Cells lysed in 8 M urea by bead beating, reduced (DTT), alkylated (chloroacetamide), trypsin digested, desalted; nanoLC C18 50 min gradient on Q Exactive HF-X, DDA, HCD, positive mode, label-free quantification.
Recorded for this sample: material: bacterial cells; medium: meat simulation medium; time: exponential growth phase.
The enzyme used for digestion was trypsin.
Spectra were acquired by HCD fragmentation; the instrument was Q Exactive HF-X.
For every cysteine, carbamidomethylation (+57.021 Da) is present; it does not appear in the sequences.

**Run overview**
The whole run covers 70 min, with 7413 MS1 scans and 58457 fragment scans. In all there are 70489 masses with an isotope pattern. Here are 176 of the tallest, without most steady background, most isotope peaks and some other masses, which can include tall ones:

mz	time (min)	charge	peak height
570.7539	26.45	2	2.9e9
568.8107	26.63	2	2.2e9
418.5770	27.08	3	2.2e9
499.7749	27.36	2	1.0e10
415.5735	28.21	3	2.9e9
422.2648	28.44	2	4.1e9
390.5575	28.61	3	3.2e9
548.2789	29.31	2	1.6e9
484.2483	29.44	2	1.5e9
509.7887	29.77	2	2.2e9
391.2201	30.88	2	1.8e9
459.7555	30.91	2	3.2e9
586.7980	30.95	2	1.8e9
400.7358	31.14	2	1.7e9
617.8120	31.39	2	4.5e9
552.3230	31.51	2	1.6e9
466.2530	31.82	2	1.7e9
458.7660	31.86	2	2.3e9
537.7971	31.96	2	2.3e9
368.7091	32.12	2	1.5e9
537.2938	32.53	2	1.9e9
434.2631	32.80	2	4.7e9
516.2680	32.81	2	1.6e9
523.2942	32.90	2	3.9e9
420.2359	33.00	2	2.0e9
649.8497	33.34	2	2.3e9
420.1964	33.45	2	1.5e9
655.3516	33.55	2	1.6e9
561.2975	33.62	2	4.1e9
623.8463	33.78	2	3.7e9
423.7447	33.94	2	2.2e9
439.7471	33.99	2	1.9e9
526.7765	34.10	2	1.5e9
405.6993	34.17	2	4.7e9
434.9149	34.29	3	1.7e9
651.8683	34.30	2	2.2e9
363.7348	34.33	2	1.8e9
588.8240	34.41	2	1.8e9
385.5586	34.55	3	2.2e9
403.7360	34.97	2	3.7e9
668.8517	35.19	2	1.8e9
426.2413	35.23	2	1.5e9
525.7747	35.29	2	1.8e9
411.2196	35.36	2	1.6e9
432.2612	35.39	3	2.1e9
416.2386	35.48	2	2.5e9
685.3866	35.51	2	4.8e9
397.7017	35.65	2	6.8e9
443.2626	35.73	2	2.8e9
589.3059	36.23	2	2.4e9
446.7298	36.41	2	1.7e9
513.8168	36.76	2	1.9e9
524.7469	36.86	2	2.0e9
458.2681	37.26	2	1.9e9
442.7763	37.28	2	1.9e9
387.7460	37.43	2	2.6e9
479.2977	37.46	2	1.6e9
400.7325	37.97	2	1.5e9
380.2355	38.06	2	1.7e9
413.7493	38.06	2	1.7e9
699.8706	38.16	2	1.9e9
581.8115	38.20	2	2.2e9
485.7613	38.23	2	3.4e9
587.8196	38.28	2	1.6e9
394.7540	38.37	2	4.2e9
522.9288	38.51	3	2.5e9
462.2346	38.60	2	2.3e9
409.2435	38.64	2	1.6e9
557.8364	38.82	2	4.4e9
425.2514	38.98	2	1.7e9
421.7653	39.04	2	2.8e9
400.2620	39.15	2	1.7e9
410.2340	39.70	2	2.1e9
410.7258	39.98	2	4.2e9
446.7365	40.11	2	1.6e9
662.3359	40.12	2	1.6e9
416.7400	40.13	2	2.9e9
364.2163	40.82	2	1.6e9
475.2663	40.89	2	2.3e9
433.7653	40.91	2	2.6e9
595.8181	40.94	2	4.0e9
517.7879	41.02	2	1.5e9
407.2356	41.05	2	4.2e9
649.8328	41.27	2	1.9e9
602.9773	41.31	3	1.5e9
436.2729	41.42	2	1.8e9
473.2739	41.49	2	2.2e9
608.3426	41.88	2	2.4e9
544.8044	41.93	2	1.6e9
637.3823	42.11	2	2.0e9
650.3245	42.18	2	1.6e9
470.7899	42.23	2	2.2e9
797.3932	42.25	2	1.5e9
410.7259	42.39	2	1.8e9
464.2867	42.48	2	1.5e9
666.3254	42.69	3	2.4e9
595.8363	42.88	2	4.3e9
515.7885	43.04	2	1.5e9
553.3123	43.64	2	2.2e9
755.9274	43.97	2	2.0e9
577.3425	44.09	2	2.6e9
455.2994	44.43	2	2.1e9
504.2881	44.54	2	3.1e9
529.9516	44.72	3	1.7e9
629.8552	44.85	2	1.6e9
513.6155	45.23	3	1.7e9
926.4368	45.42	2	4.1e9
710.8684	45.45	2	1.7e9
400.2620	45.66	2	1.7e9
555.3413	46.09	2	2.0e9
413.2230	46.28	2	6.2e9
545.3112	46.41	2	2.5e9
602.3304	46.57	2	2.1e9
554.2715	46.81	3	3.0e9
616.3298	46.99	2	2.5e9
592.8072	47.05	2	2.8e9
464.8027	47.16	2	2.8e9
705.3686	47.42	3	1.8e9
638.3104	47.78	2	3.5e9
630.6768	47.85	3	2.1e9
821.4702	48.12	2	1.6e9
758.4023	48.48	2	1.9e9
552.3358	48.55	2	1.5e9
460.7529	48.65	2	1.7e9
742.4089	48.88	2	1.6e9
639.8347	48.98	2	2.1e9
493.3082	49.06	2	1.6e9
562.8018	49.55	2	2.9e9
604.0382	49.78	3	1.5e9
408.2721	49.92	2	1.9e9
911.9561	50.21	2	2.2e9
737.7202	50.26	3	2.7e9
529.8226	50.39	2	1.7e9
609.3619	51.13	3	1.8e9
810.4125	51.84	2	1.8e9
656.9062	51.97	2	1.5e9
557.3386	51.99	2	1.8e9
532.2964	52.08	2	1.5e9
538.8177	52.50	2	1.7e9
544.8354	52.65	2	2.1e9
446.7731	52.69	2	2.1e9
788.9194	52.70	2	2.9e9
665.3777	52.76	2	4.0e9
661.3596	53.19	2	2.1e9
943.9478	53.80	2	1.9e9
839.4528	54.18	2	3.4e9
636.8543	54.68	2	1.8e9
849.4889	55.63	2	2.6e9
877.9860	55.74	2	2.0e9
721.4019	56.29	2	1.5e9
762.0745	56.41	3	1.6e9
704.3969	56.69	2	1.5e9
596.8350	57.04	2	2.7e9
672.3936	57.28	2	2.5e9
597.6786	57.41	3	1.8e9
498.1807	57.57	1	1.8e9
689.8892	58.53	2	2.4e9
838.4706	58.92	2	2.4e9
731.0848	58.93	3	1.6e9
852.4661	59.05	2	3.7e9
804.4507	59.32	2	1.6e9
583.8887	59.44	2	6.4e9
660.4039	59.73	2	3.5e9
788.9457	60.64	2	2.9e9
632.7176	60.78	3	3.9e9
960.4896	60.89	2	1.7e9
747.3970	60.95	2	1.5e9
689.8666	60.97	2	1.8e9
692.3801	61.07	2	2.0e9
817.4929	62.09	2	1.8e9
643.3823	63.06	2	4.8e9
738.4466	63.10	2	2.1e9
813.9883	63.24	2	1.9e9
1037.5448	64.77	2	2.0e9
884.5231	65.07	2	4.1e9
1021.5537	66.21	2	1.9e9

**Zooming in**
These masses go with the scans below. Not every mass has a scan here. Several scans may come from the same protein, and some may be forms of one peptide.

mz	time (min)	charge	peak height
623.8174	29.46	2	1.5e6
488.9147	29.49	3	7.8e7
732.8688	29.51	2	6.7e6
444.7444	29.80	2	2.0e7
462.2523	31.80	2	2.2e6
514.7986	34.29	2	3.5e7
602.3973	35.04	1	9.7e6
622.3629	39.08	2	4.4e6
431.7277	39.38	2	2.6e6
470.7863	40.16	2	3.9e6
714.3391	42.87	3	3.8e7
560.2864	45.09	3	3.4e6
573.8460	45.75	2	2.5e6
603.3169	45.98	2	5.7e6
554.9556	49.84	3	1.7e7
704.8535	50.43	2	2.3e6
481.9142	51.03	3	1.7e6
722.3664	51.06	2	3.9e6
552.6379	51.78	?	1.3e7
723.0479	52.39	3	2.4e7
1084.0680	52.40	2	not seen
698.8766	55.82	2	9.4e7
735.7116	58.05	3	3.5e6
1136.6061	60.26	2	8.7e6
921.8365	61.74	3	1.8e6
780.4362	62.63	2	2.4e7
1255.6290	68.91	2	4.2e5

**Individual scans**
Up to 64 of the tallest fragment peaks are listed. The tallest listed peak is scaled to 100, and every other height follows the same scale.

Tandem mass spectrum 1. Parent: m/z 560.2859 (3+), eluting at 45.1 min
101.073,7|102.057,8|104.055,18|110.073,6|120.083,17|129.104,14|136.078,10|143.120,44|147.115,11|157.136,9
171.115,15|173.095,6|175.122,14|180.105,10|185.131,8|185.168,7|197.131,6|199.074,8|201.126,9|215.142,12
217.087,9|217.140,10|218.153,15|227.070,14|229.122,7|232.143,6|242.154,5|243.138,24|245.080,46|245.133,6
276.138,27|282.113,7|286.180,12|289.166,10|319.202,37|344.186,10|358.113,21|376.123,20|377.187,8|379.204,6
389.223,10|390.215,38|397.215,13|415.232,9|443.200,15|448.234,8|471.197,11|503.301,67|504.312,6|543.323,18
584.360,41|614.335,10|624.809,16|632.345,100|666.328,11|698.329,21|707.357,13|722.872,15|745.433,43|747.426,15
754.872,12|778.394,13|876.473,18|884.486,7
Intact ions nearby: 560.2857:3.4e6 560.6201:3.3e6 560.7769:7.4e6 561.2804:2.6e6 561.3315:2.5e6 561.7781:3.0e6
Fragment matches: a2 at 143.120, y5 at 584.360, y11^2 at 698.329, imm(M) at 104.055, imm(F) at 120.083, y10^2 at 624.809, b2 at 171.115, y6 at 747.426, y12-CH4SO^2 at 722.872, y1 at 175.122, y12^2 at 754.872, y11-CH4SO^2 at 666.328, imm(Y) at 136.078, y7 at 884.486, imm(Q) at 101.073, imm(H) at 110.073
Candidate sequences: {"AVIM(+15.99)GCFHYPAQLR": 0.99}
Apparently also in the isolation window: EDMLELTNR/2 at m/z 560.78, with b2 at 245.080, y2 at 289.166, b3 at 376.123, y3 at 390.215, y4 at 503.301, y5 at 632.345, y6 at 745.433, y7 at 876.473

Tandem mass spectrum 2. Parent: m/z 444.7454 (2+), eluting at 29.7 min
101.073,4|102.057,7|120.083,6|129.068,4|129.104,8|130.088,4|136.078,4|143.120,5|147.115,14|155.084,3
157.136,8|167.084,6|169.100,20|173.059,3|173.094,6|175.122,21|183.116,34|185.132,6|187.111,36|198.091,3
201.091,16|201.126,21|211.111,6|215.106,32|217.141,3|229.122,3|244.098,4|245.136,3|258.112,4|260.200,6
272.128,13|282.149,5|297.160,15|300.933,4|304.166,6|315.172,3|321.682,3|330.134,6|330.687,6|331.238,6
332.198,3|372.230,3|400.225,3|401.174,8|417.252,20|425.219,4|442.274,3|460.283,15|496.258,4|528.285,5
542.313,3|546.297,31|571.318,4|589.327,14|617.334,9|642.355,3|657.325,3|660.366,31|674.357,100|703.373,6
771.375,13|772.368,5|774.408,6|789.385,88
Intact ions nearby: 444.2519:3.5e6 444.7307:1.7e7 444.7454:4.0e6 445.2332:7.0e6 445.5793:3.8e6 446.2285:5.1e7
Fragment matches: y6 at 660.366, a2 at 201.126, y4 at 460.283, y5 at 589.327, y1 at 147.115, y1-H2O at 129.104, a1 at 102.057, y3 at 331.238, b2-H2O at 211.111, y2 at 260.200, y6^2 at 330.687, b3-H2O at 282.149, y1-NH3 at 130.088, y5-H2O at 571.318, b2 at 229.122, y4-H2O at 442.274, y6-H2O^2 at 321.682, y6-H2O at 642.355
Candidate sequences: {"EVAEEAIK": 0.99}

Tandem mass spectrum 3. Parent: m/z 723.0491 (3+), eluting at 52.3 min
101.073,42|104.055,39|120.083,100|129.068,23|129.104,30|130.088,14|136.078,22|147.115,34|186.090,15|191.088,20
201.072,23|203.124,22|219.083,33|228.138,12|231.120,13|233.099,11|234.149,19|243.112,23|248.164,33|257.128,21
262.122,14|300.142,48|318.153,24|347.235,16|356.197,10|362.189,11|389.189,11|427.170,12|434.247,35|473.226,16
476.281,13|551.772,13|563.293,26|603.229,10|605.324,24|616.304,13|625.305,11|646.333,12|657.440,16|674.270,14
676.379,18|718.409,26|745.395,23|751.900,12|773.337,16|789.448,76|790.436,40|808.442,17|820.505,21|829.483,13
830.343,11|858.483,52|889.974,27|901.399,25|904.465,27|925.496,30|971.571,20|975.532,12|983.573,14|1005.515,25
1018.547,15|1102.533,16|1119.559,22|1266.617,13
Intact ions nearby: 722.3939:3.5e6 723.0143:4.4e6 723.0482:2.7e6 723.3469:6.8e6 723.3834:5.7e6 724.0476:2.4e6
Fragment matches: y7 at 789.448, b3-H2O at 300.142, imm(M) at 104.055, y1 at 147.115, b2 at 219.083, y1-H2O at 129.104, y16^2 at 925.496, y15^2 at 889.974, y6 at 718.409, b3 at 318.153, y5 at 605.324, b2-H2O at 201.072, imm(Y) at 136.078, a2 at 191.088, y2 at 234.149, y14^2 at 808.442, y3 at 347.235, y18^2 at 1018.547, y1-NH3 at 130.088, y4 at 476.281, y13^2 at 751.900, b4 at 389.189
Candidate sequences: {"MSVAYLDKENNIAIEELSK": 0.99}

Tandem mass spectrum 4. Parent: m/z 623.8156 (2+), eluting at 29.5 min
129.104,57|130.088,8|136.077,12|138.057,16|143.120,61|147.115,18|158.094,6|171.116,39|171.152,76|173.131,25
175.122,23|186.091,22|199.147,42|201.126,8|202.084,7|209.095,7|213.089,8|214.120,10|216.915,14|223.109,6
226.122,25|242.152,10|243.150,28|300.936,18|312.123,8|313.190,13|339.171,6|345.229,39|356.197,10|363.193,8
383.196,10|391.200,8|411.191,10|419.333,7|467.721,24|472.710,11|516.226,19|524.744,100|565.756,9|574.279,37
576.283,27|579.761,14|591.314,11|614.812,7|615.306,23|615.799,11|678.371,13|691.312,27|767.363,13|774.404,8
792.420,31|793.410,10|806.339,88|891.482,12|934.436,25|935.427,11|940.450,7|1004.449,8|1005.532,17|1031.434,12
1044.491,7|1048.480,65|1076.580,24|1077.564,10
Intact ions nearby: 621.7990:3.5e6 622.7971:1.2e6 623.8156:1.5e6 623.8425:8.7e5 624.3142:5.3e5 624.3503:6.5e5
Fragment matches: y9^2 at 524.744, y7 at 806.339, a2 at 171.152, y9 at 1048.480, b2 at 199.147, y10^2 at 574.279, internal NK at 243.150, y6 at 691.312, y5 at 576.283, y8 at 934.436, y8^2 at 467.721, precursor-NH3^2 at 615.306, y1 at 175.122, internal NA at 186.091, y9-NH3^2 at 516.226, b3 at 313.190, internal VN at 214.120, y3 at 391.200, precursor-H2O^2 at 614.812, y1-NH3 at 158.094
Candidate sequences: {"VVNKDDNASER": 0.99}

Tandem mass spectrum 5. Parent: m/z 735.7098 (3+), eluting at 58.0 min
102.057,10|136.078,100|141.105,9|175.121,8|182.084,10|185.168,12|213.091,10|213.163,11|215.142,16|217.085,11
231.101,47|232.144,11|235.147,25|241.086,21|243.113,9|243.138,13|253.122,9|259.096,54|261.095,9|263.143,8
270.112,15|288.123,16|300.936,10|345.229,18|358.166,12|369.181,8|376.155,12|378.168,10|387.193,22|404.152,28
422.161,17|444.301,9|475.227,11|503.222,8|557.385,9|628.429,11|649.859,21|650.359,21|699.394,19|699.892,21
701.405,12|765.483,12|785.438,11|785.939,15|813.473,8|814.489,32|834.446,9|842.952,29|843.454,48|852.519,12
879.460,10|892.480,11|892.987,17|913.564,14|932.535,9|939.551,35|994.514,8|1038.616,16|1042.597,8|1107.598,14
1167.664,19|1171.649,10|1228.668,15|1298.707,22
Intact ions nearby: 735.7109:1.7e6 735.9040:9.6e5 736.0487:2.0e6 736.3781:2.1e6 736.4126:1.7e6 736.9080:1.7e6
Fragment matches: imm(Y) at 136.078, b2 at 259.096, y16^2 iso1 at 843.454, a2 at 231.101, y9 at 939.551, y16^2 at 842.952, b3-H2O at 404.152, internal YV-CO at 235.147, internal VDTA at 387.193, y12 at 1298.707, y12^2 iso1 at 650.359, b2-H2O at 241.086, y13^2 iso1 at 699.892, y12^2 at 649.859, y13^2 at 699.394, y11 at 1167.664, y3 at 345.229, y17^2 iso1 at 892.987, b3 at 422.161, internal DTA at 288.123, y10 at 1038.616, y15^2 iso1 at 785.939, internal DTA-H2O at 270.112, y8 at 852.519, internal LV-CO at 185.168, y7 at 765.483, y15^2 at 785.438, y17^2 at 892.480, internal DT at 217.085, y2 at 232.144, internal LV at 213.163, y6 at 628.429, a1 at 102.057, y4 at 444.301, internal ME at 261.095, y5 at 557.385, b4-H2O at 503.222, y1 at 175.121, internal YV at 263.143
Candidate sequences: {"EEYVDTAVMEVSSHALVLGR": 0.99}

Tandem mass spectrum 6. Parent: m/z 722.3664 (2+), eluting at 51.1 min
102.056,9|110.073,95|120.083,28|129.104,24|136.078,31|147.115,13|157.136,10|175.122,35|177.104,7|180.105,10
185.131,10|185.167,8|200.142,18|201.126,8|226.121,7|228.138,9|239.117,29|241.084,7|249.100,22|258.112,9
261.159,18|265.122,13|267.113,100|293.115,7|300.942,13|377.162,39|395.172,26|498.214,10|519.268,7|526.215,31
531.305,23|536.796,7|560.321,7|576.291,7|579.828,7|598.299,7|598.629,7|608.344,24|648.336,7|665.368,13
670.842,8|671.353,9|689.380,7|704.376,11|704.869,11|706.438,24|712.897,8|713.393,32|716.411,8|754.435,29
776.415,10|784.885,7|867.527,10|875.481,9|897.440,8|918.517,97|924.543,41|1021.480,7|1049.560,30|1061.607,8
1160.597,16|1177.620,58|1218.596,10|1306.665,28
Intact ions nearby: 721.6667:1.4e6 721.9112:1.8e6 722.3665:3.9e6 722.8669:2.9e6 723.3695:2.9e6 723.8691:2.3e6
Fragment matches: b2 at 267.113, y8 at 918.517, imm(H) at 110.073, y10 at 1177.620, b3-H2O at 377.162, y1 at 175.122, b4 at 526.215, y9 at 1049.560, a2 at 239.117, y11 at 1306.665, imm(F) at 120.083, b3 at 395.172, y6 at 706.438, b2-H2O at 249.100, y10-NH3 at 1160.597, internal LA-CO at 157.136, internal LA at 185.131, internal EQ at 258.112, imm(E) at 102.056
Candidate sequences: {"HEQMPDVLAFTR": 0.99}

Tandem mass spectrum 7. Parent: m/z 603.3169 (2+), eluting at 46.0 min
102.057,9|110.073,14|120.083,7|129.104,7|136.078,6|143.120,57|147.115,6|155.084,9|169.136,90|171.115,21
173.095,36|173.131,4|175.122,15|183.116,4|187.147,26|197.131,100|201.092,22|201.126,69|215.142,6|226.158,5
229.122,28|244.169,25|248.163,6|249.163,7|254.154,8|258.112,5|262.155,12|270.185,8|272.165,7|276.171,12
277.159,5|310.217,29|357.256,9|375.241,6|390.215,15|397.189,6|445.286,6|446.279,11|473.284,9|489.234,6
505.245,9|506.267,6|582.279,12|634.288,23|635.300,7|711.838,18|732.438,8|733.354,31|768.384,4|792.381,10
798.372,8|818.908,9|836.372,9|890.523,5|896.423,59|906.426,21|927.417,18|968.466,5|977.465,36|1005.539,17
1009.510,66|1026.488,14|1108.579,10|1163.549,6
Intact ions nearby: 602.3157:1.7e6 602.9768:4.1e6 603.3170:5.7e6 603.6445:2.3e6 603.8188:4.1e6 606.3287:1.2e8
Fragment matches: b2 at 197.131, a2 at 169.136, internal VE-CO at 201.126, y8 at 1009.510, y7 at 896.423, y6 at 733.354, b3 at 310.217, internal VE at 229.122, y5 at 634.288, y1 at 175.122, y3 at 390.215, y9 at 1108.579, y4 at 505.245, imm(E) at 102.057, b4 at 473.284, internal IY-CO at 249.163, imm(Y) at 136.078, a4 at 445.286, internal IY at 277.159
Candidate sequences: {"PVIYVEDTNR": 0.99}

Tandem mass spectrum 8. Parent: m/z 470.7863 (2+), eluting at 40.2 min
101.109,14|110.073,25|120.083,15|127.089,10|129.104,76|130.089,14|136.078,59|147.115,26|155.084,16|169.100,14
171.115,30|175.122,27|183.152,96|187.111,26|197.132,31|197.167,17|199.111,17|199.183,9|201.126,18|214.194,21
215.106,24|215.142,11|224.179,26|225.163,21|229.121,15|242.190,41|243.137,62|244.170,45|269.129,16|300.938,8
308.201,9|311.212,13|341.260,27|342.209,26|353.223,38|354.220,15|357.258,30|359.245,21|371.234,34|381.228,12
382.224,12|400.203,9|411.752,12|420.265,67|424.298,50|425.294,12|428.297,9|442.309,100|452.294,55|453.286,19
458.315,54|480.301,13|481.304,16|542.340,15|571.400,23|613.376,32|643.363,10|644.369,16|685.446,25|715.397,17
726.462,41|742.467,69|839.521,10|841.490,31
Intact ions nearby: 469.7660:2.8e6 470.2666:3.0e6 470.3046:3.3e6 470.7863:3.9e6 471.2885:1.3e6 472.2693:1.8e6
Fragment matches: y1-H2O at 129.104, y2-H2O at 242.190, y7 at 726.462, y6 at 613.376, y8 at 841.490, y3 at 357.258, a2 at 187.111, y1 at 147.115, b2 at 215.106, y5 at 542.340, y1-NH3 at 130.089, imm(K) at 101.109, y4 at 428.297
Candidate sequences: {"VDLANAPIK": 0.90}

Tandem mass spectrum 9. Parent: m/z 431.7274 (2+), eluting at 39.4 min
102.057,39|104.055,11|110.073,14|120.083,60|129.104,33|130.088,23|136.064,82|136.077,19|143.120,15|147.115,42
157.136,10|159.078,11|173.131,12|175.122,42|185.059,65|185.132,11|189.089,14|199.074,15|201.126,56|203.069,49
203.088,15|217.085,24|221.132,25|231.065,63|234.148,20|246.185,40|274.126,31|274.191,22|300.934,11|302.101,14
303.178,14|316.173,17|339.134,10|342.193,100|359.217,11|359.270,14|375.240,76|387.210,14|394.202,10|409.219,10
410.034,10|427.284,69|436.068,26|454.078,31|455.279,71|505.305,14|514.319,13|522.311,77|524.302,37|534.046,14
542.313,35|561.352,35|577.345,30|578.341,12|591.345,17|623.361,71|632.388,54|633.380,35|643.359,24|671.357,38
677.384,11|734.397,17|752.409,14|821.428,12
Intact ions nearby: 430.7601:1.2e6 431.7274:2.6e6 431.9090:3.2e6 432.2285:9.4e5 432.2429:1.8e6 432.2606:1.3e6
Fragment matches: b2 at 231.065, y6 at 632.388, a2 at 203.069, y1 at 147.115, y2 at 246.185, y5 at 561.352, y1-H2O at 129.104, y1-NH3 at 130.088, b3 at 302.101, y3 at 359.270, imm(M) at 104.055
Candidate sequences: {"DDAMAIVK": 0.98}

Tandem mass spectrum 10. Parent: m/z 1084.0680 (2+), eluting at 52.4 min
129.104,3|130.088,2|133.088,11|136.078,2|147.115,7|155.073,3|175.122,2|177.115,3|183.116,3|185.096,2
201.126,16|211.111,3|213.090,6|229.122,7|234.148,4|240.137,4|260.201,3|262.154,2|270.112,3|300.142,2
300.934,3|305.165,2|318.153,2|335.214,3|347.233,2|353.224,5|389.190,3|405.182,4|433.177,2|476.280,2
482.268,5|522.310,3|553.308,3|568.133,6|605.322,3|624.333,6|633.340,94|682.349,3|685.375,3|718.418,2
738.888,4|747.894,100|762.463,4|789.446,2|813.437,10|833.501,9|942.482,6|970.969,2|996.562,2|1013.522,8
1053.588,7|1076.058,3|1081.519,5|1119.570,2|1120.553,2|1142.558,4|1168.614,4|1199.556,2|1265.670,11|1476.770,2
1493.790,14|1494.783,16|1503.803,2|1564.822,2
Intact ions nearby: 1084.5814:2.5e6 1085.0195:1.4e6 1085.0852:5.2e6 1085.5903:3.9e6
Same neutral mass as scan 3, in a different charge state and at about the same time. Recurring here: scan 3's b3, b4, y1, y2, y3, y4, y5 and y7.
Fragment matches: y1 at 147.115, y2 at 234.148, y12-H2O^2 at 685.375, y1-H2O at 129.104, y5 at 605.322, b4 at 389.190, y1-NH3 at 130.088, y3 at 347.233, y4 at 476.280, y7 at 789.446, b3 at 318.153, imm(Y) at 136.078, b3-H2O at 300.142
Candidate sequences: {"MSVAYLDKENNIAIEELSK": 0.90}

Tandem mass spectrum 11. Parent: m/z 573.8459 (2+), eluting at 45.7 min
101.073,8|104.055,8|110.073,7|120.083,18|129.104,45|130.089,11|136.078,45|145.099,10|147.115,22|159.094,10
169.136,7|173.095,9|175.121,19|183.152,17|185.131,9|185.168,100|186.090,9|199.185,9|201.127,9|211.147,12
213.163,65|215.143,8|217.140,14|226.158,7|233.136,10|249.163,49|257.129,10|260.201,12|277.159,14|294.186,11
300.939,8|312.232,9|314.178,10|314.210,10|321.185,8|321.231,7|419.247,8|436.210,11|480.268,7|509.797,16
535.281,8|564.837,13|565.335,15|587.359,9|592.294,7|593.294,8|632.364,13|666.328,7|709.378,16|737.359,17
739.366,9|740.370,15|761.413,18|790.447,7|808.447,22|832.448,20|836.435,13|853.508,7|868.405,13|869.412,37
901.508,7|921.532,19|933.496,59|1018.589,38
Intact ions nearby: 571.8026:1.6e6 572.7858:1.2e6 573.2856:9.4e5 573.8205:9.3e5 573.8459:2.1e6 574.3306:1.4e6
Fragment matches: y1-H2O at 129.104, y8 at 1018.589, y1 at 147.115, y6 at 808.447, y7 at 921.532, imm(F) at 120.083, y5 at 709.378, y8^2 at 509.797, precursor-NH3^2 at 565.335, y2-NH3 at 277.159, precursor-H2O^2 at 564.837, b4-NH3^2 at 211.147, y2 at 294.186, y1-NH3 at 130.089, imm(W) at 159.094, internal IVT at 314.210, imm(Q) at 101.073, y3 at 480.268, b2 at 226.158, b3-H2O at 321.231, b7 at 853.508
Candidate sequences: {"KPIVTQWFK": 0.99}

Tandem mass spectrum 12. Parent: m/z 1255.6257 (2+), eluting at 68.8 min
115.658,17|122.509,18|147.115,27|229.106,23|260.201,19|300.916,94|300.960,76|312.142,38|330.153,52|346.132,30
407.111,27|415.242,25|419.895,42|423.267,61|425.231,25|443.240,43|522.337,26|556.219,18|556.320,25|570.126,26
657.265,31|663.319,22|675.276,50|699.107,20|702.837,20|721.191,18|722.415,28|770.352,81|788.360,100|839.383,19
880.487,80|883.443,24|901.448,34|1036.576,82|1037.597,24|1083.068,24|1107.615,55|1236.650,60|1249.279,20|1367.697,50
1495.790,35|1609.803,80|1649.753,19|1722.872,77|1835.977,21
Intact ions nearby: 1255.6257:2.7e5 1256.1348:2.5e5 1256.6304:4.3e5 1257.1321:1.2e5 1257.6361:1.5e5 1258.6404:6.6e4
Fragment matches: b7 at 788.360, y10 at 1036.576, b7-H2O at 770.352, y8 at 880.487, y15 at 1609.803, y16 at 1722.872, y3 at 423.267, y12 at 1236.650, y11 at 1107.615, internal PMT at 330.153, y13 at 1367.697, b6 at 675.276, internal PMTI at 443.240, internal PMT-H2O at 312.142, y14 at 1495.790, b8 at 901.448, b6-H2O at 657.265, b3 at 346.132, y6 at 722.415, y1 at 147.115, y4 at 522.337, internal PMTII at 556.320, b8-H2O at 883.443, y20^2 at 1083.068, y17 at 1835.977, y2 at 260.201, b5-H2O at 556.219
Candidate sequences: {"TEDPMTIINQMEAGVSAEAVYIK": 0.99}

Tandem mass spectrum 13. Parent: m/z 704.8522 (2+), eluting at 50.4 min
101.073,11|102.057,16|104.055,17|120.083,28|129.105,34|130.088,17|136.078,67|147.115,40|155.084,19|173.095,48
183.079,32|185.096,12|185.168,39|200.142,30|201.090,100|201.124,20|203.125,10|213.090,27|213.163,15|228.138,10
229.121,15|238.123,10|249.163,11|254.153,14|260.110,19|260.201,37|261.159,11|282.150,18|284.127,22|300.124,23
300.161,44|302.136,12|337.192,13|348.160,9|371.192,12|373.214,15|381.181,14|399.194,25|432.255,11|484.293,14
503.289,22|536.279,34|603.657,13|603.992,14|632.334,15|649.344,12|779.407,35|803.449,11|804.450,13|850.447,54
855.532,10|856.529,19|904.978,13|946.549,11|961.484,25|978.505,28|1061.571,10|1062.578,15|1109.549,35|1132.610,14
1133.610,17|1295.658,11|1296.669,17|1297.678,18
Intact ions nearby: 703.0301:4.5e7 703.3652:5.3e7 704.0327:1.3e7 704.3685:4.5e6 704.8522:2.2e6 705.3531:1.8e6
Fragment matches: b2 at 201.090, y8 at 850.447, a2 at 173.095, b3 at 300.161, y1 at 147.115, y2 at 260.201, y10 at 1109.549, y7 at 779.407, y1-H2O at 129.105, b2-H2O at 183.079, imm(F) at 120.083, y9 at 978.505, y9-NH3 at 961.484, y5 at 503.289, internal MQ at 260.110, b3-H2O at 282.150, imm(M) at 104.055, y1-NH3 at 130.088, a1 at 102.057, internal DI at 229.121, y6 at 632.334, imm(Q) at 101.073, y4 at 432.255, internal AFE at 348.160
Candidate sequences: {"EAVMQAFEAGDIK": 0.99}

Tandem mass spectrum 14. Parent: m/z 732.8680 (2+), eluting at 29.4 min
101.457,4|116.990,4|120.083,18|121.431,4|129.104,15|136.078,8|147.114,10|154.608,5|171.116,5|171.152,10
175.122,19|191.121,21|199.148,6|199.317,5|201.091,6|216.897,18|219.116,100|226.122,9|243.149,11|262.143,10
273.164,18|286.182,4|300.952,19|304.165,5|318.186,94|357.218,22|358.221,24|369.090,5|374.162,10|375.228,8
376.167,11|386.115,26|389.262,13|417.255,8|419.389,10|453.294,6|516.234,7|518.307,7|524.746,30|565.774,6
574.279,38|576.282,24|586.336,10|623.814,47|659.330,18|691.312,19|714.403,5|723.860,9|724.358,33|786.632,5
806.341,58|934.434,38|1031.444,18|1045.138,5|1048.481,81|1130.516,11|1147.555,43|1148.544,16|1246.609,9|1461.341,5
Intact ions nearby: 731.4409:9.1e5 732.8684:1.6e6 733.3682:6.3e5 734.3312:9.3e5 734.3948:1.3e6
Compared with scan 4, the neutral mass is about 218.10 Da heavier. Recurring here: that scan's y1, y5, y6, y7, y8, y9, y9^2 and y10^2. Moved by the same mass: that scan's b2 to 417.255 (b4 here).
Fragment matches: b2 at 219.116, b3 at 318.186, y9 at 1048.481, y7 at 806.341, y11^2 at 623.814, y10 at 1147.555, y8 at 934.434, y10^2 at 574.279, precursor-NH3^2 at 724.358, y9^2 at 524.746, y5 at 576.282, a2 at 191.121, y6 at 691.312, y1 at 175.122, imm(F) at 120.083, y9-NH3 at 1031.444, y12^2 at 659.330, a4 at 389.262, internal NK at 243.149, y10-NH3 at 1130.516, internal VV-CO at 171.152, y11 at 1246.609, precursor-H2O^2 at 723.860, b4 at 417.255, y9-NH3^2 at 516.234, internal VV at 199.148, y2 at 304.165, internal AV at 171.116
Candidate sequences: {"FAVVNKDDNASER": 0.99}

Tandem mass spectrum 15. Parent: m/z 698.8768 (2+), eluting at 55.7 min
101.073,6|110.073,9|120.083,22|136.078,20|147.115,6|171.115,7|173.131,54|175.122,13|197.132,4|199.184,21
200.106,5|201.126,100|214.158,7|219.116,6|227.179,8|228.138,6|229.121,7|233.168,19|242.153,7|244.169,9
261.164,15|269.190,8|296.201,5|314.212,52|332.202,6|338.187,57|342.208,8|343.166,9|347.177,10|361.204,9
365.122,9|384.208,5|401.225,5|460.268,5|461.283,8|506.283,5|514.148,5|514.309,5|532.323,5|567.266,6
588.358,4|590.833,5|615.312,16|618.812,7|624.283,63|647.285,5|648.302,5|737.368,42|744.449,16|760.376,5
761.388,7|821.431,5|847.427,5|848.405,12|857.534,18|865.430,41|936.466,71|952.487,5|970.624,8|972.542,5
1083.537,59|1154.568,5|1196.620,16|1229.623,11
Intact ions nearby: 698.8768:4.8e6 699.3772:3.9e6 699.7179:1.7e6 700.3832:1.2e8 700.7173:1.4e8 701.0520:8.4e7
Fragment matches: b2 at 201.126, y8 at 936.466, y5 at 624.283, y9 at 1083.537, y2 at 338.187, a2 at 173.131, b3 at 314.212, y6 at 737.368, y7 at 865.430, imm(F) at 120.083, internal LL-CO at 199.184, imm(Y) at 136.078, internal LF-CO at 233.168, y10 at 1196.620, internal LF at 261.164, y1 at 175.122, y7-NH3 at 848.405, internal FAQ at 347.177, internal LL at 227.179, b4 at 461.283, internal QL at 242.153, internal QL-CO at 214.158, internal LG at 171.115, imm(Q) at 101.073, y4 at 567.266, internal FA at 219.116, internal LFA at 332.202, b3-H2O at 296.201, internal AQ at 200.106, b5 at 532.323, b5-H2O at 514.309
Candidate sequences: {"SLLFAQLGNDYR": 0.99}

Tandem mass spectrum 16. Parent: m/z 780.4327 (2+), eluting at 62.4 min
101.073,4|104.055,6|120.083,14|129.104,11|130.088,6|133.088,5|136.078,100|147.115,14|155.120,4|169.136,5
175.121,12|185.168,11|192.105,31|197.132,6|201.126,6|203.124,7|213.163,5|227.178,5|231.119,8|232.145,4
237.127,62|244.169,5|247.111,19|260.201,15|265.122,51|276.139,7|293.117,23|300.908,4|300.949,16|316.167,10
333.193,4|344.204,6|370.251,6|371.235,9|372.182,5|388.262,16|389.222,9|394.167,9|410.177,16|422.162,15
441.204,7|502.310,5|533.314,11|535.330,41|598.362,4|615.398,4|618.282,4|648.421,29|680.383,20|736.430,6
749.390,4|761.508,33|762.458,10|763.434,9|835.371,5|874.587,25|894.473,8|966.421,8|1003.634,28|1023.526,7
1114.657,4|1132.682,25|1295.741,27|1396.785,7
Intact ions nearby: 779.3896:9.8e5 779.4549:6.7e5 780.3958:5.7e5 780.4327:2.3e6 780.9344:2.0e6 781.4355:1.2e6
Fragment matches: imm(Y) at 136.078, a2 at 237.127, b2 at 265.122, y4 at 535.330, y6 at 761.508, y5 at 648.421, y8 at 1003.634, y10 at 1295.741, y7 at 874.587, y9 at 1132.682, internal YE at 293.117, b2-H2O at 247.111, b3-H2O at 410.177, y3 at 388.262, internal YEE at 422.162, y2 at 260.201, y1 at 147.115, imm(F) at 120.083, y1-H2O at 129.104, internal TYE at 394.167, internal LFQ at 389.222, y3-NH3 at 371.235, internal FQ at 276.139, y11 at 1396.785, y3-H2O at 370.251, y1-NH3 at 130.088, internal LL at 227.178, internal LLFQ at 502.310, internal EEL at 372.182, imm(Q) at 101.073, y9-H2O at 1114.657
Candidate sequences: {"YTYEELLLFQLK": 0.99}

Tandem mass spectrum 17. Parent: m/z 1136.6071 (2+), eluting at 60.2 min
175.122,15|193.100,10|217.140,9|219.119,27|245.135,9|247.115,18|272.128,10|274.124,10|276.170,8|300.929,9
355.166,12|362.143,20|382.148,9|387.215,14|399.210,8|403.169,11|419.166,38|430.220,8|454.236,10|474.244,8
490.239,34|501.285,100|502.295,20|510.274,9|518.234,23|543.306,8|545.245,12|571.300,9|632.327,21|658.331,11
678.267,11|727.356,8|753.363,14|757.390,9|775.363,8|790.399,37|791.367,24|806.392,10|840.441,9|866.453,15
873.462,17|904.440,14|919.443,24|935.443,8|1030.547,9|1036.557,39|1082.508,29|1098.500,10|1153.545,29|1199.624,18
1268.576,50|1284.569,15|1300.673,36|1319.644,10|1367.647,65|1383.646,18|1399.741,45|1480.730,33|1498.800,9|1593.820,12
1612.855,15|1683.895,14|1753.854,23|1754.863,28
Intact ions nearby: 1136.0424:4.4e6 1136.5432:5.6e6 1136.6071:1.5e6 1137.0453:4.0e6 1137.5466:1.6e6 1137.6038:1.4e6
Fragment matches: y12 at 1399.741, y9 at 1036.557, y11 at 1300.673, y10 at 1199.624, b9 at 873.462, y1 at 175.122, y7 at 866.453, y14 at 1612.855, y6 at 753.363, y15 at 1683.895, b2 at 245.135, b6-H2O at 571.300, a2 at 217.140, y13 at 1498.800, y4 at 510.274, b4-H2O at 399.210
Candidate sequences: {"MITATAANVVTYGIINESTFR": 0.99}
Apparently also in the isolation window: MVDGVCLIVDAYEGTM(+15.99)PQTR/2 at m/z 1136.04, with y2 at 276.170, b4 at 403.169, y4 at 501.285, b7 at 775.363, y7 at 806.392, y8 at 935.443, y9 at 1098.500, y11 at 1284.569, y12 at 1383.646

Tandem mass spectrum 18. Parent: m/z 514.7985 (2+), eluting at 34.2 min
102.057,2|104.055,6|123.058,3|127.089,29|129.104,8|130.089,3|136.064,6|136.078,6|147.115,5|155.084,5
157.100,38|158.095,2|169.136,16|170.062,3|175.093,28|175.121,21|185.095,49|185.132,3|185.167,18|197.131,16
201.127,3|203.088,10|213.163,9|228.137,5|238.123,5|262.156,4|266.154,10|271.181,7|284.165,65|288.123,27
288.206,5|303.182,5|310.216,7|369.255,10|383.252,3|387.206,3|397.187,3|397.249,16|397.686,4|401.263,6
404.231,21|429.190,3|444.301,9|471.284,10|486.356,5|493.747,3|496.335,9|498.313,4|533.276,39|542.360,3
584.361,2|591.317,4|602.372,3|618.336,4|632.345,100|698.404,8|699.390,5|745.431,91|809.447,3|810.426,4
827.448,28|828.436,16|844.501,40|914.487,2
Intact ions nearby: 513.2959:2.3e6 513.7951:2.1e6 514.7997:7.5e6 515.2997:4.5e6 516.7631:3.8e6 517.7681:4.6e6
Fragment matches: y6 at 632.345, y7 at 745.431, b3 at 284.165, b2 at 185.095, y8 at 844.501, y5 at 533.276, a2 at 157.100, internal ETG at 288.123, y4 at 404.231, y1 at 175.121, internal VI-CO at 185.167, internal PV at 197.131, internal PV-CO at 169.136, b4 at 397.249, a4 at 369.255, y9^2 at 471.284, b3-H2O at 266.154, internal VI at 213.163, internal PVI at 310.216, y3 at 303.182, y4-NH3 at 387.206, imm(E) at 102.057, y1-NH3 at 158.095
Candidate sequences: {"SPVIVETGAR": 0.99}

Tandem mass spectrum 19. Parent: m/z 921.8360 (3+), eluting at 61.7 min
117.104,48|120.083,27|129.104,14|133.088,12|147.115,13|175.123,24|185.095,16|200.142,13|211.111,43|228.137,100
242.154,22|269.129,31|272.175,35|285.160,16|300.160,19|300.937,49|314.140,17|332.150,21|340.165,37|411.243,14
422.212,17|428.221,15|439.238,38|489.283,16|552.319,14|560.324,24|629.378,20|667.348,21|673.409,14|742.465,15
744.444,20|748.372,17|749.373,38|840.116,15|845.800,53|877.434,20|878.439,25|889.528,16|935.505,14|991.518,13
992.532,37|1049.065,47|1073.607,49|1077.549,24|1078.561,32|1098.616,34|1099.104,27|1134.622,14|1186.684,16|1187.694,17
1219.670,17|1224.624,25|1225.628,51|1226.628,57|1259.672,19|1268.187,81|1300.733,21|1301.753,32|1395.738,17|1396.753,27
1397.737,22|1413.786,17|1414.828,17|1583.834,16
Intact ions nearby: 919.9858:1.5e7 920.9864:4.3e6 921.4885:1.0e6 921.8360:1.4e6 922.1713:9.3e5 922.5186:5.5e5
Fragment matches: b2 at 228.137, y20^2 at 1049.065, b2-NH3 at 211.111, y19^2 at 992.532, y21^2 at 1098.616, y13-NH3 iso1 at 1396.753, imm(F) at 120.083, b9-NH3 at 878.439, y1 at 175.123, b7 at 667.348, y6 at 629.378, b9-H2O at 877.434, internal IDA at 300.160, y25-H2O^2 at 1259.672, y13-NH3 at 1395.738, y15 at 1583.834, y8 at 889.528, internal IGN at 285.160, y7 at 742.465, a2 at 200.142
Candidate sequences: {"VQPGN(+0.98)AVIDATIGNGHDTLFLANLVGR": 0.60, "VQPGNAVIDATIGNGHDTLFLANLVGR as its M+1 isotope": 0.25}
The extra dalton could be deamidation or an isotope peak.

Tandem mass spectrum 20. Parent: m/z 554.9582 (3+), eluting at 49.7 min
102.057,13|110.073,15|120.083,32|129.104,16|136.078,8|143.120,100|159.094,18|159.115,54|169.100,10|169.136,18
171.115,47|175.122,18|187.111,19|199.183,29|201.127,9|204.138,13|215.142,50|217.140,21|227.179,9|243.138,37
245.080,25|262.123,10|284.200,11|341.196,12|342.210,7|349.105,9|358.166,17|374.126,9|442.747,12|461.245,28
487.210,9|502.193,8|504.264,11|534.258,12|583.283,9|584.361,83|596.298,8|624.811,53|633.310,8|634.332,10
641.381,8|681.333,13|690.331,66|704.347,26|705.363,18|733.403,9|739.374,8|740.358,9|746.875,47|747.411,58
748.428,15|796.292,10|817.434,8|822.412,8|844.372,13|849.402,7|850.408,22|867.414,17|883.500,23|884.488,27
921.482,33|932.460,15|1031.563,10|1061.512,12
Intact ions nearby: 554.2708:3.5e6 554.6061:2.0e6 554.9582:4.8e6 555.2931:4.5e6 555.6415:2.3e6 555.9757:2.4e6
Relative to scan 1, this peptide measures about 15.98 Da lighter. The peaks in common include that scan's b2, y1, y5, y7 and y10^2. Shifted by that mass, divided by the ion's charge: scan 1's y11^2 to 690.331, y12^2 to 746.875.
Fragment matches: a2 at 143.120, y5 at 584.361, y11^2 at 690.331, y10^2 at 624.811, y12^2 at 746.875, b2 at 171.115, imm(F) at 120.083, y7 at 884.488, y1 at 175.122, imm(H) at 110.073, y7^2 at 442.747, b3 at 284.200, y8 at 1031.563, internal PA at 169.100, internal MGC at 349.105, imm(Y) at 136.078, internal GCFH at 502.193, y9^2 at 596.298
Candidate sequences: {"AVIMGCFHYPAQLR": 0.90}
Apparently also in the isolation window: IEDELEDLAEYHGK/3 at m/z 554.27, with y2 at 204.138, b2 at 243.138, y3 at 341.196, b3 at 358.166, b4 at 487.210, y4 at 504.264, y5 at 633.310, y6 at 704.347, y7 at 817.434, b7 at 844.372, y8 at 932.460, y9 at 1061.512

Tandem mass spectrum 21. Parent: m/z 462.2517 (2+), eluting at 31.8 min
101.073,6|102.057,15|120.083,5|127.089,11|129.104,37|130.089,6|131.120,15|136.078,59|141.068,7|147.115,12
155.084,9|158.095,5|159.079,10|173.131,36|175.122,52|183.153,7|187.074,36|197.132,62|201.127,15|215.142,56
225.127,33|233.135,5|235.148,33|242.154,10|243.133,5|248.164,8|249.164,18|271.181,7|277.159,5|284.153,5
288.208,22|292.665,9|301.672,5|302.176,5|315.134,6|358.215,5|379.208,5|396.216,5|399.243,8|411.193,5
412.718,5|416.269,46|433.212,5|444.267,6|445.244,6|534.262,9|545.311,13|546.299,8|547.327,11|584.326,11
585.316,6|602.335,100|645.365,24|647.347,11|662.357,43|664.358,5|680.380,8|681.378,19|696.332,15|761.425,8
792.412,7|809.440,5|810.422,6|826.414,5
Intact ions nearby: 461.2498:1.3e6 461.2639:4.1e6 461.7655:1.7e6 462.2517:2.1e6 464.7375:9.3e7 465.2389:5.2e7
Fragment matches: none made
Candidate sequences: unknown

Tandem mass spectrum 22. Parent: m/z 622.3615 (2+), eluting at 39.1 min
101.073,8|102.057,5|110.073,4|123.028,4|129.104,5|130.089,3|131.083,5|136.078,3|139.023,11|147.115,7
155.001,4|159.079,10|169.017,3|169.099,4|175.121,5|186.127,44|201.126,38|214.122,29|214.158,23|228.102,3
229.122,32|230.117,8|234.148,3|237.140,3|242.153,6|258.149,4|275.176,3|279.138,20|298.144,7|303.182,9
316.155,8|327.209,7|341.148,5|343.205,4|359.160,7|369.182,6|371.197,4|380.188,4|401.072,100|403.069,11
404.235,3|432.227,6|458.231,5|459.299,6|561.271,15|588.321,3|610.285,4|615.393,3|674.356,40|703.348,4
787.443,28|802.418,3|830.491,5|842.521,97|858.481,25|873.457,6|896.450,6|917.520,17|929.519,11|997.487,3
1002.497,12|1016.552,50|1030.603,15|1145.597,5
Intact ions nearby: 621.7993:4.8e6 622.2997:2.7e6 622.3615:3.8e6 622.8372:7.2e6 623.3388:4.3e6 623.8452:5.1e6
Fragment matches: a2 at 186.127, b2 at 214.122, y9 at 917.520, y10 at 1030.603, imm(Q) at 101.073, y1 at 147.115, b3 at 327.209, y4 at 459.299, y8 at 830.491, y1-H2O at 129.104, y2-NH3 at 258.149, y2 at 275.176, y6 at 615.393, y1-NH3 at 130.089
Candidate sequences: {"NVISTNGVAIQK": 0.99}
Apparently also in the isolation window: VESAAILEEQR/2 at m/z 622.84, with y1 at 175.121, b2 at 229.122, y2 at 303.182, b3 at 316.155, y3 at 432.227, b5 at 458.231, y4 at 561.271, y5 at 674.356, y6 at 787.443, y7 at 858.481, y8 at 929.519, y9 at 1016.552, y10 at 1145.597

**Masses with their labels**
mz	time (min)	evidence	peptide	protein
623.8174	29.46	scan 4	VVNKDDNASER	murE
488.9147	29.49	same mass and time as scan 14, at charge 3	FAVVNKDDNASER	murE
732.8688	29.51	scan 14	FAVVNKDDNASER	murE
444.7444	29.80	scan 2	EVAEEAIK	murE
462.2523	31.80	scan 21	no label	-
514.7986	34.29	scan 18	SPVIVETGAR	minC
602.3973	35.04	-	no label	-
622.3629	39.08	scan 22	NVISTNGVAIQK	Glycoside hydrolase family 1 protein (A0A291C192)
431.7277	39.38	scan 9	DDAMAIVK	recG
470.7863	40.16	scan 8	VDLANAPIK	recG
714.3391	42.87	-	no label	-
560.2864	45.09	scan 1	AVIM(+15.99)GCFHYPAQLR	minC
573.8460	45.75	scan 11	KPIVTQWFK	recG
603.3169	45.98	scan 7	PVIYVEDTNR	murE
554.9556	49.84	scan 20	AVIMGCFHYPAQLR	minC
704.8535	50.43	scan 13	EAVMQAFEAGDIK	recG
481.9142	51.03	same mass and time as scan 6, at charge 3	HEQMPDVLAFTR	recG
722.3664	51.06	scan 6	HEQMPDVLAFTR	recG
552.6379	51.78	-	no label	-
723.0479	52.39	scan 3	MSVAYLDKENNIAIEELSK	minC
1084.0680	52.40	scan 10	MSVAYLDKENNIAIEELSK	minC
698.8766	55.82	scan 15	SLLFAQLGNDYR	murE
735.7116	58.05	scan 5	EEYVDTAVMEVSSHALVLGR	murE
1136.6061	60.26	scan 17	MITATAANVVTYGIINESTFR	murE
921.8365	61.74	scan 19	VQPGN(+0.98)AVIDATIGNGHDTLFLANLVGR (uncertain)	rRNA methyltransferase (A0A1D2KW20)
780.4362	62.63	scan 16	YTYEELLLFQLK	recG
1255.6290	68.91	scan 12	TEDPMTIINQMEAGVSAEAVYIK	murE

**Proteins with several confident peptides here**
- Scans 1, 3, 10, 18 and 20: 3 peptides of Probable septum site-determining protein MinC (minC, A0A291KD65). These scans cover residues 52-61, 162-175 and 195-213 of its 228 residues.
- Scans 2, 4, 5, 7, 12, 14, 15 and 17: 8 peptides of UDP-N-acetylmuramoyl-L-alanyl-D-glutamate--2,6-diaminopimelate ligase (murE, A0A1D2LWG4). These scans cover residues 75-84, 166-185, 218-229, 235-268, 411-433 and 478-485 of its 488 residues.
- Scans 6, 8, 9, 11, 13 and 16: 6 peptides of ATP-dependent DNA helicase RecG (recG, A0A2X0SE01). These scans cover residues 3-11, 216-227, 445-465, 522-534 and 651-658 of its 686 residues.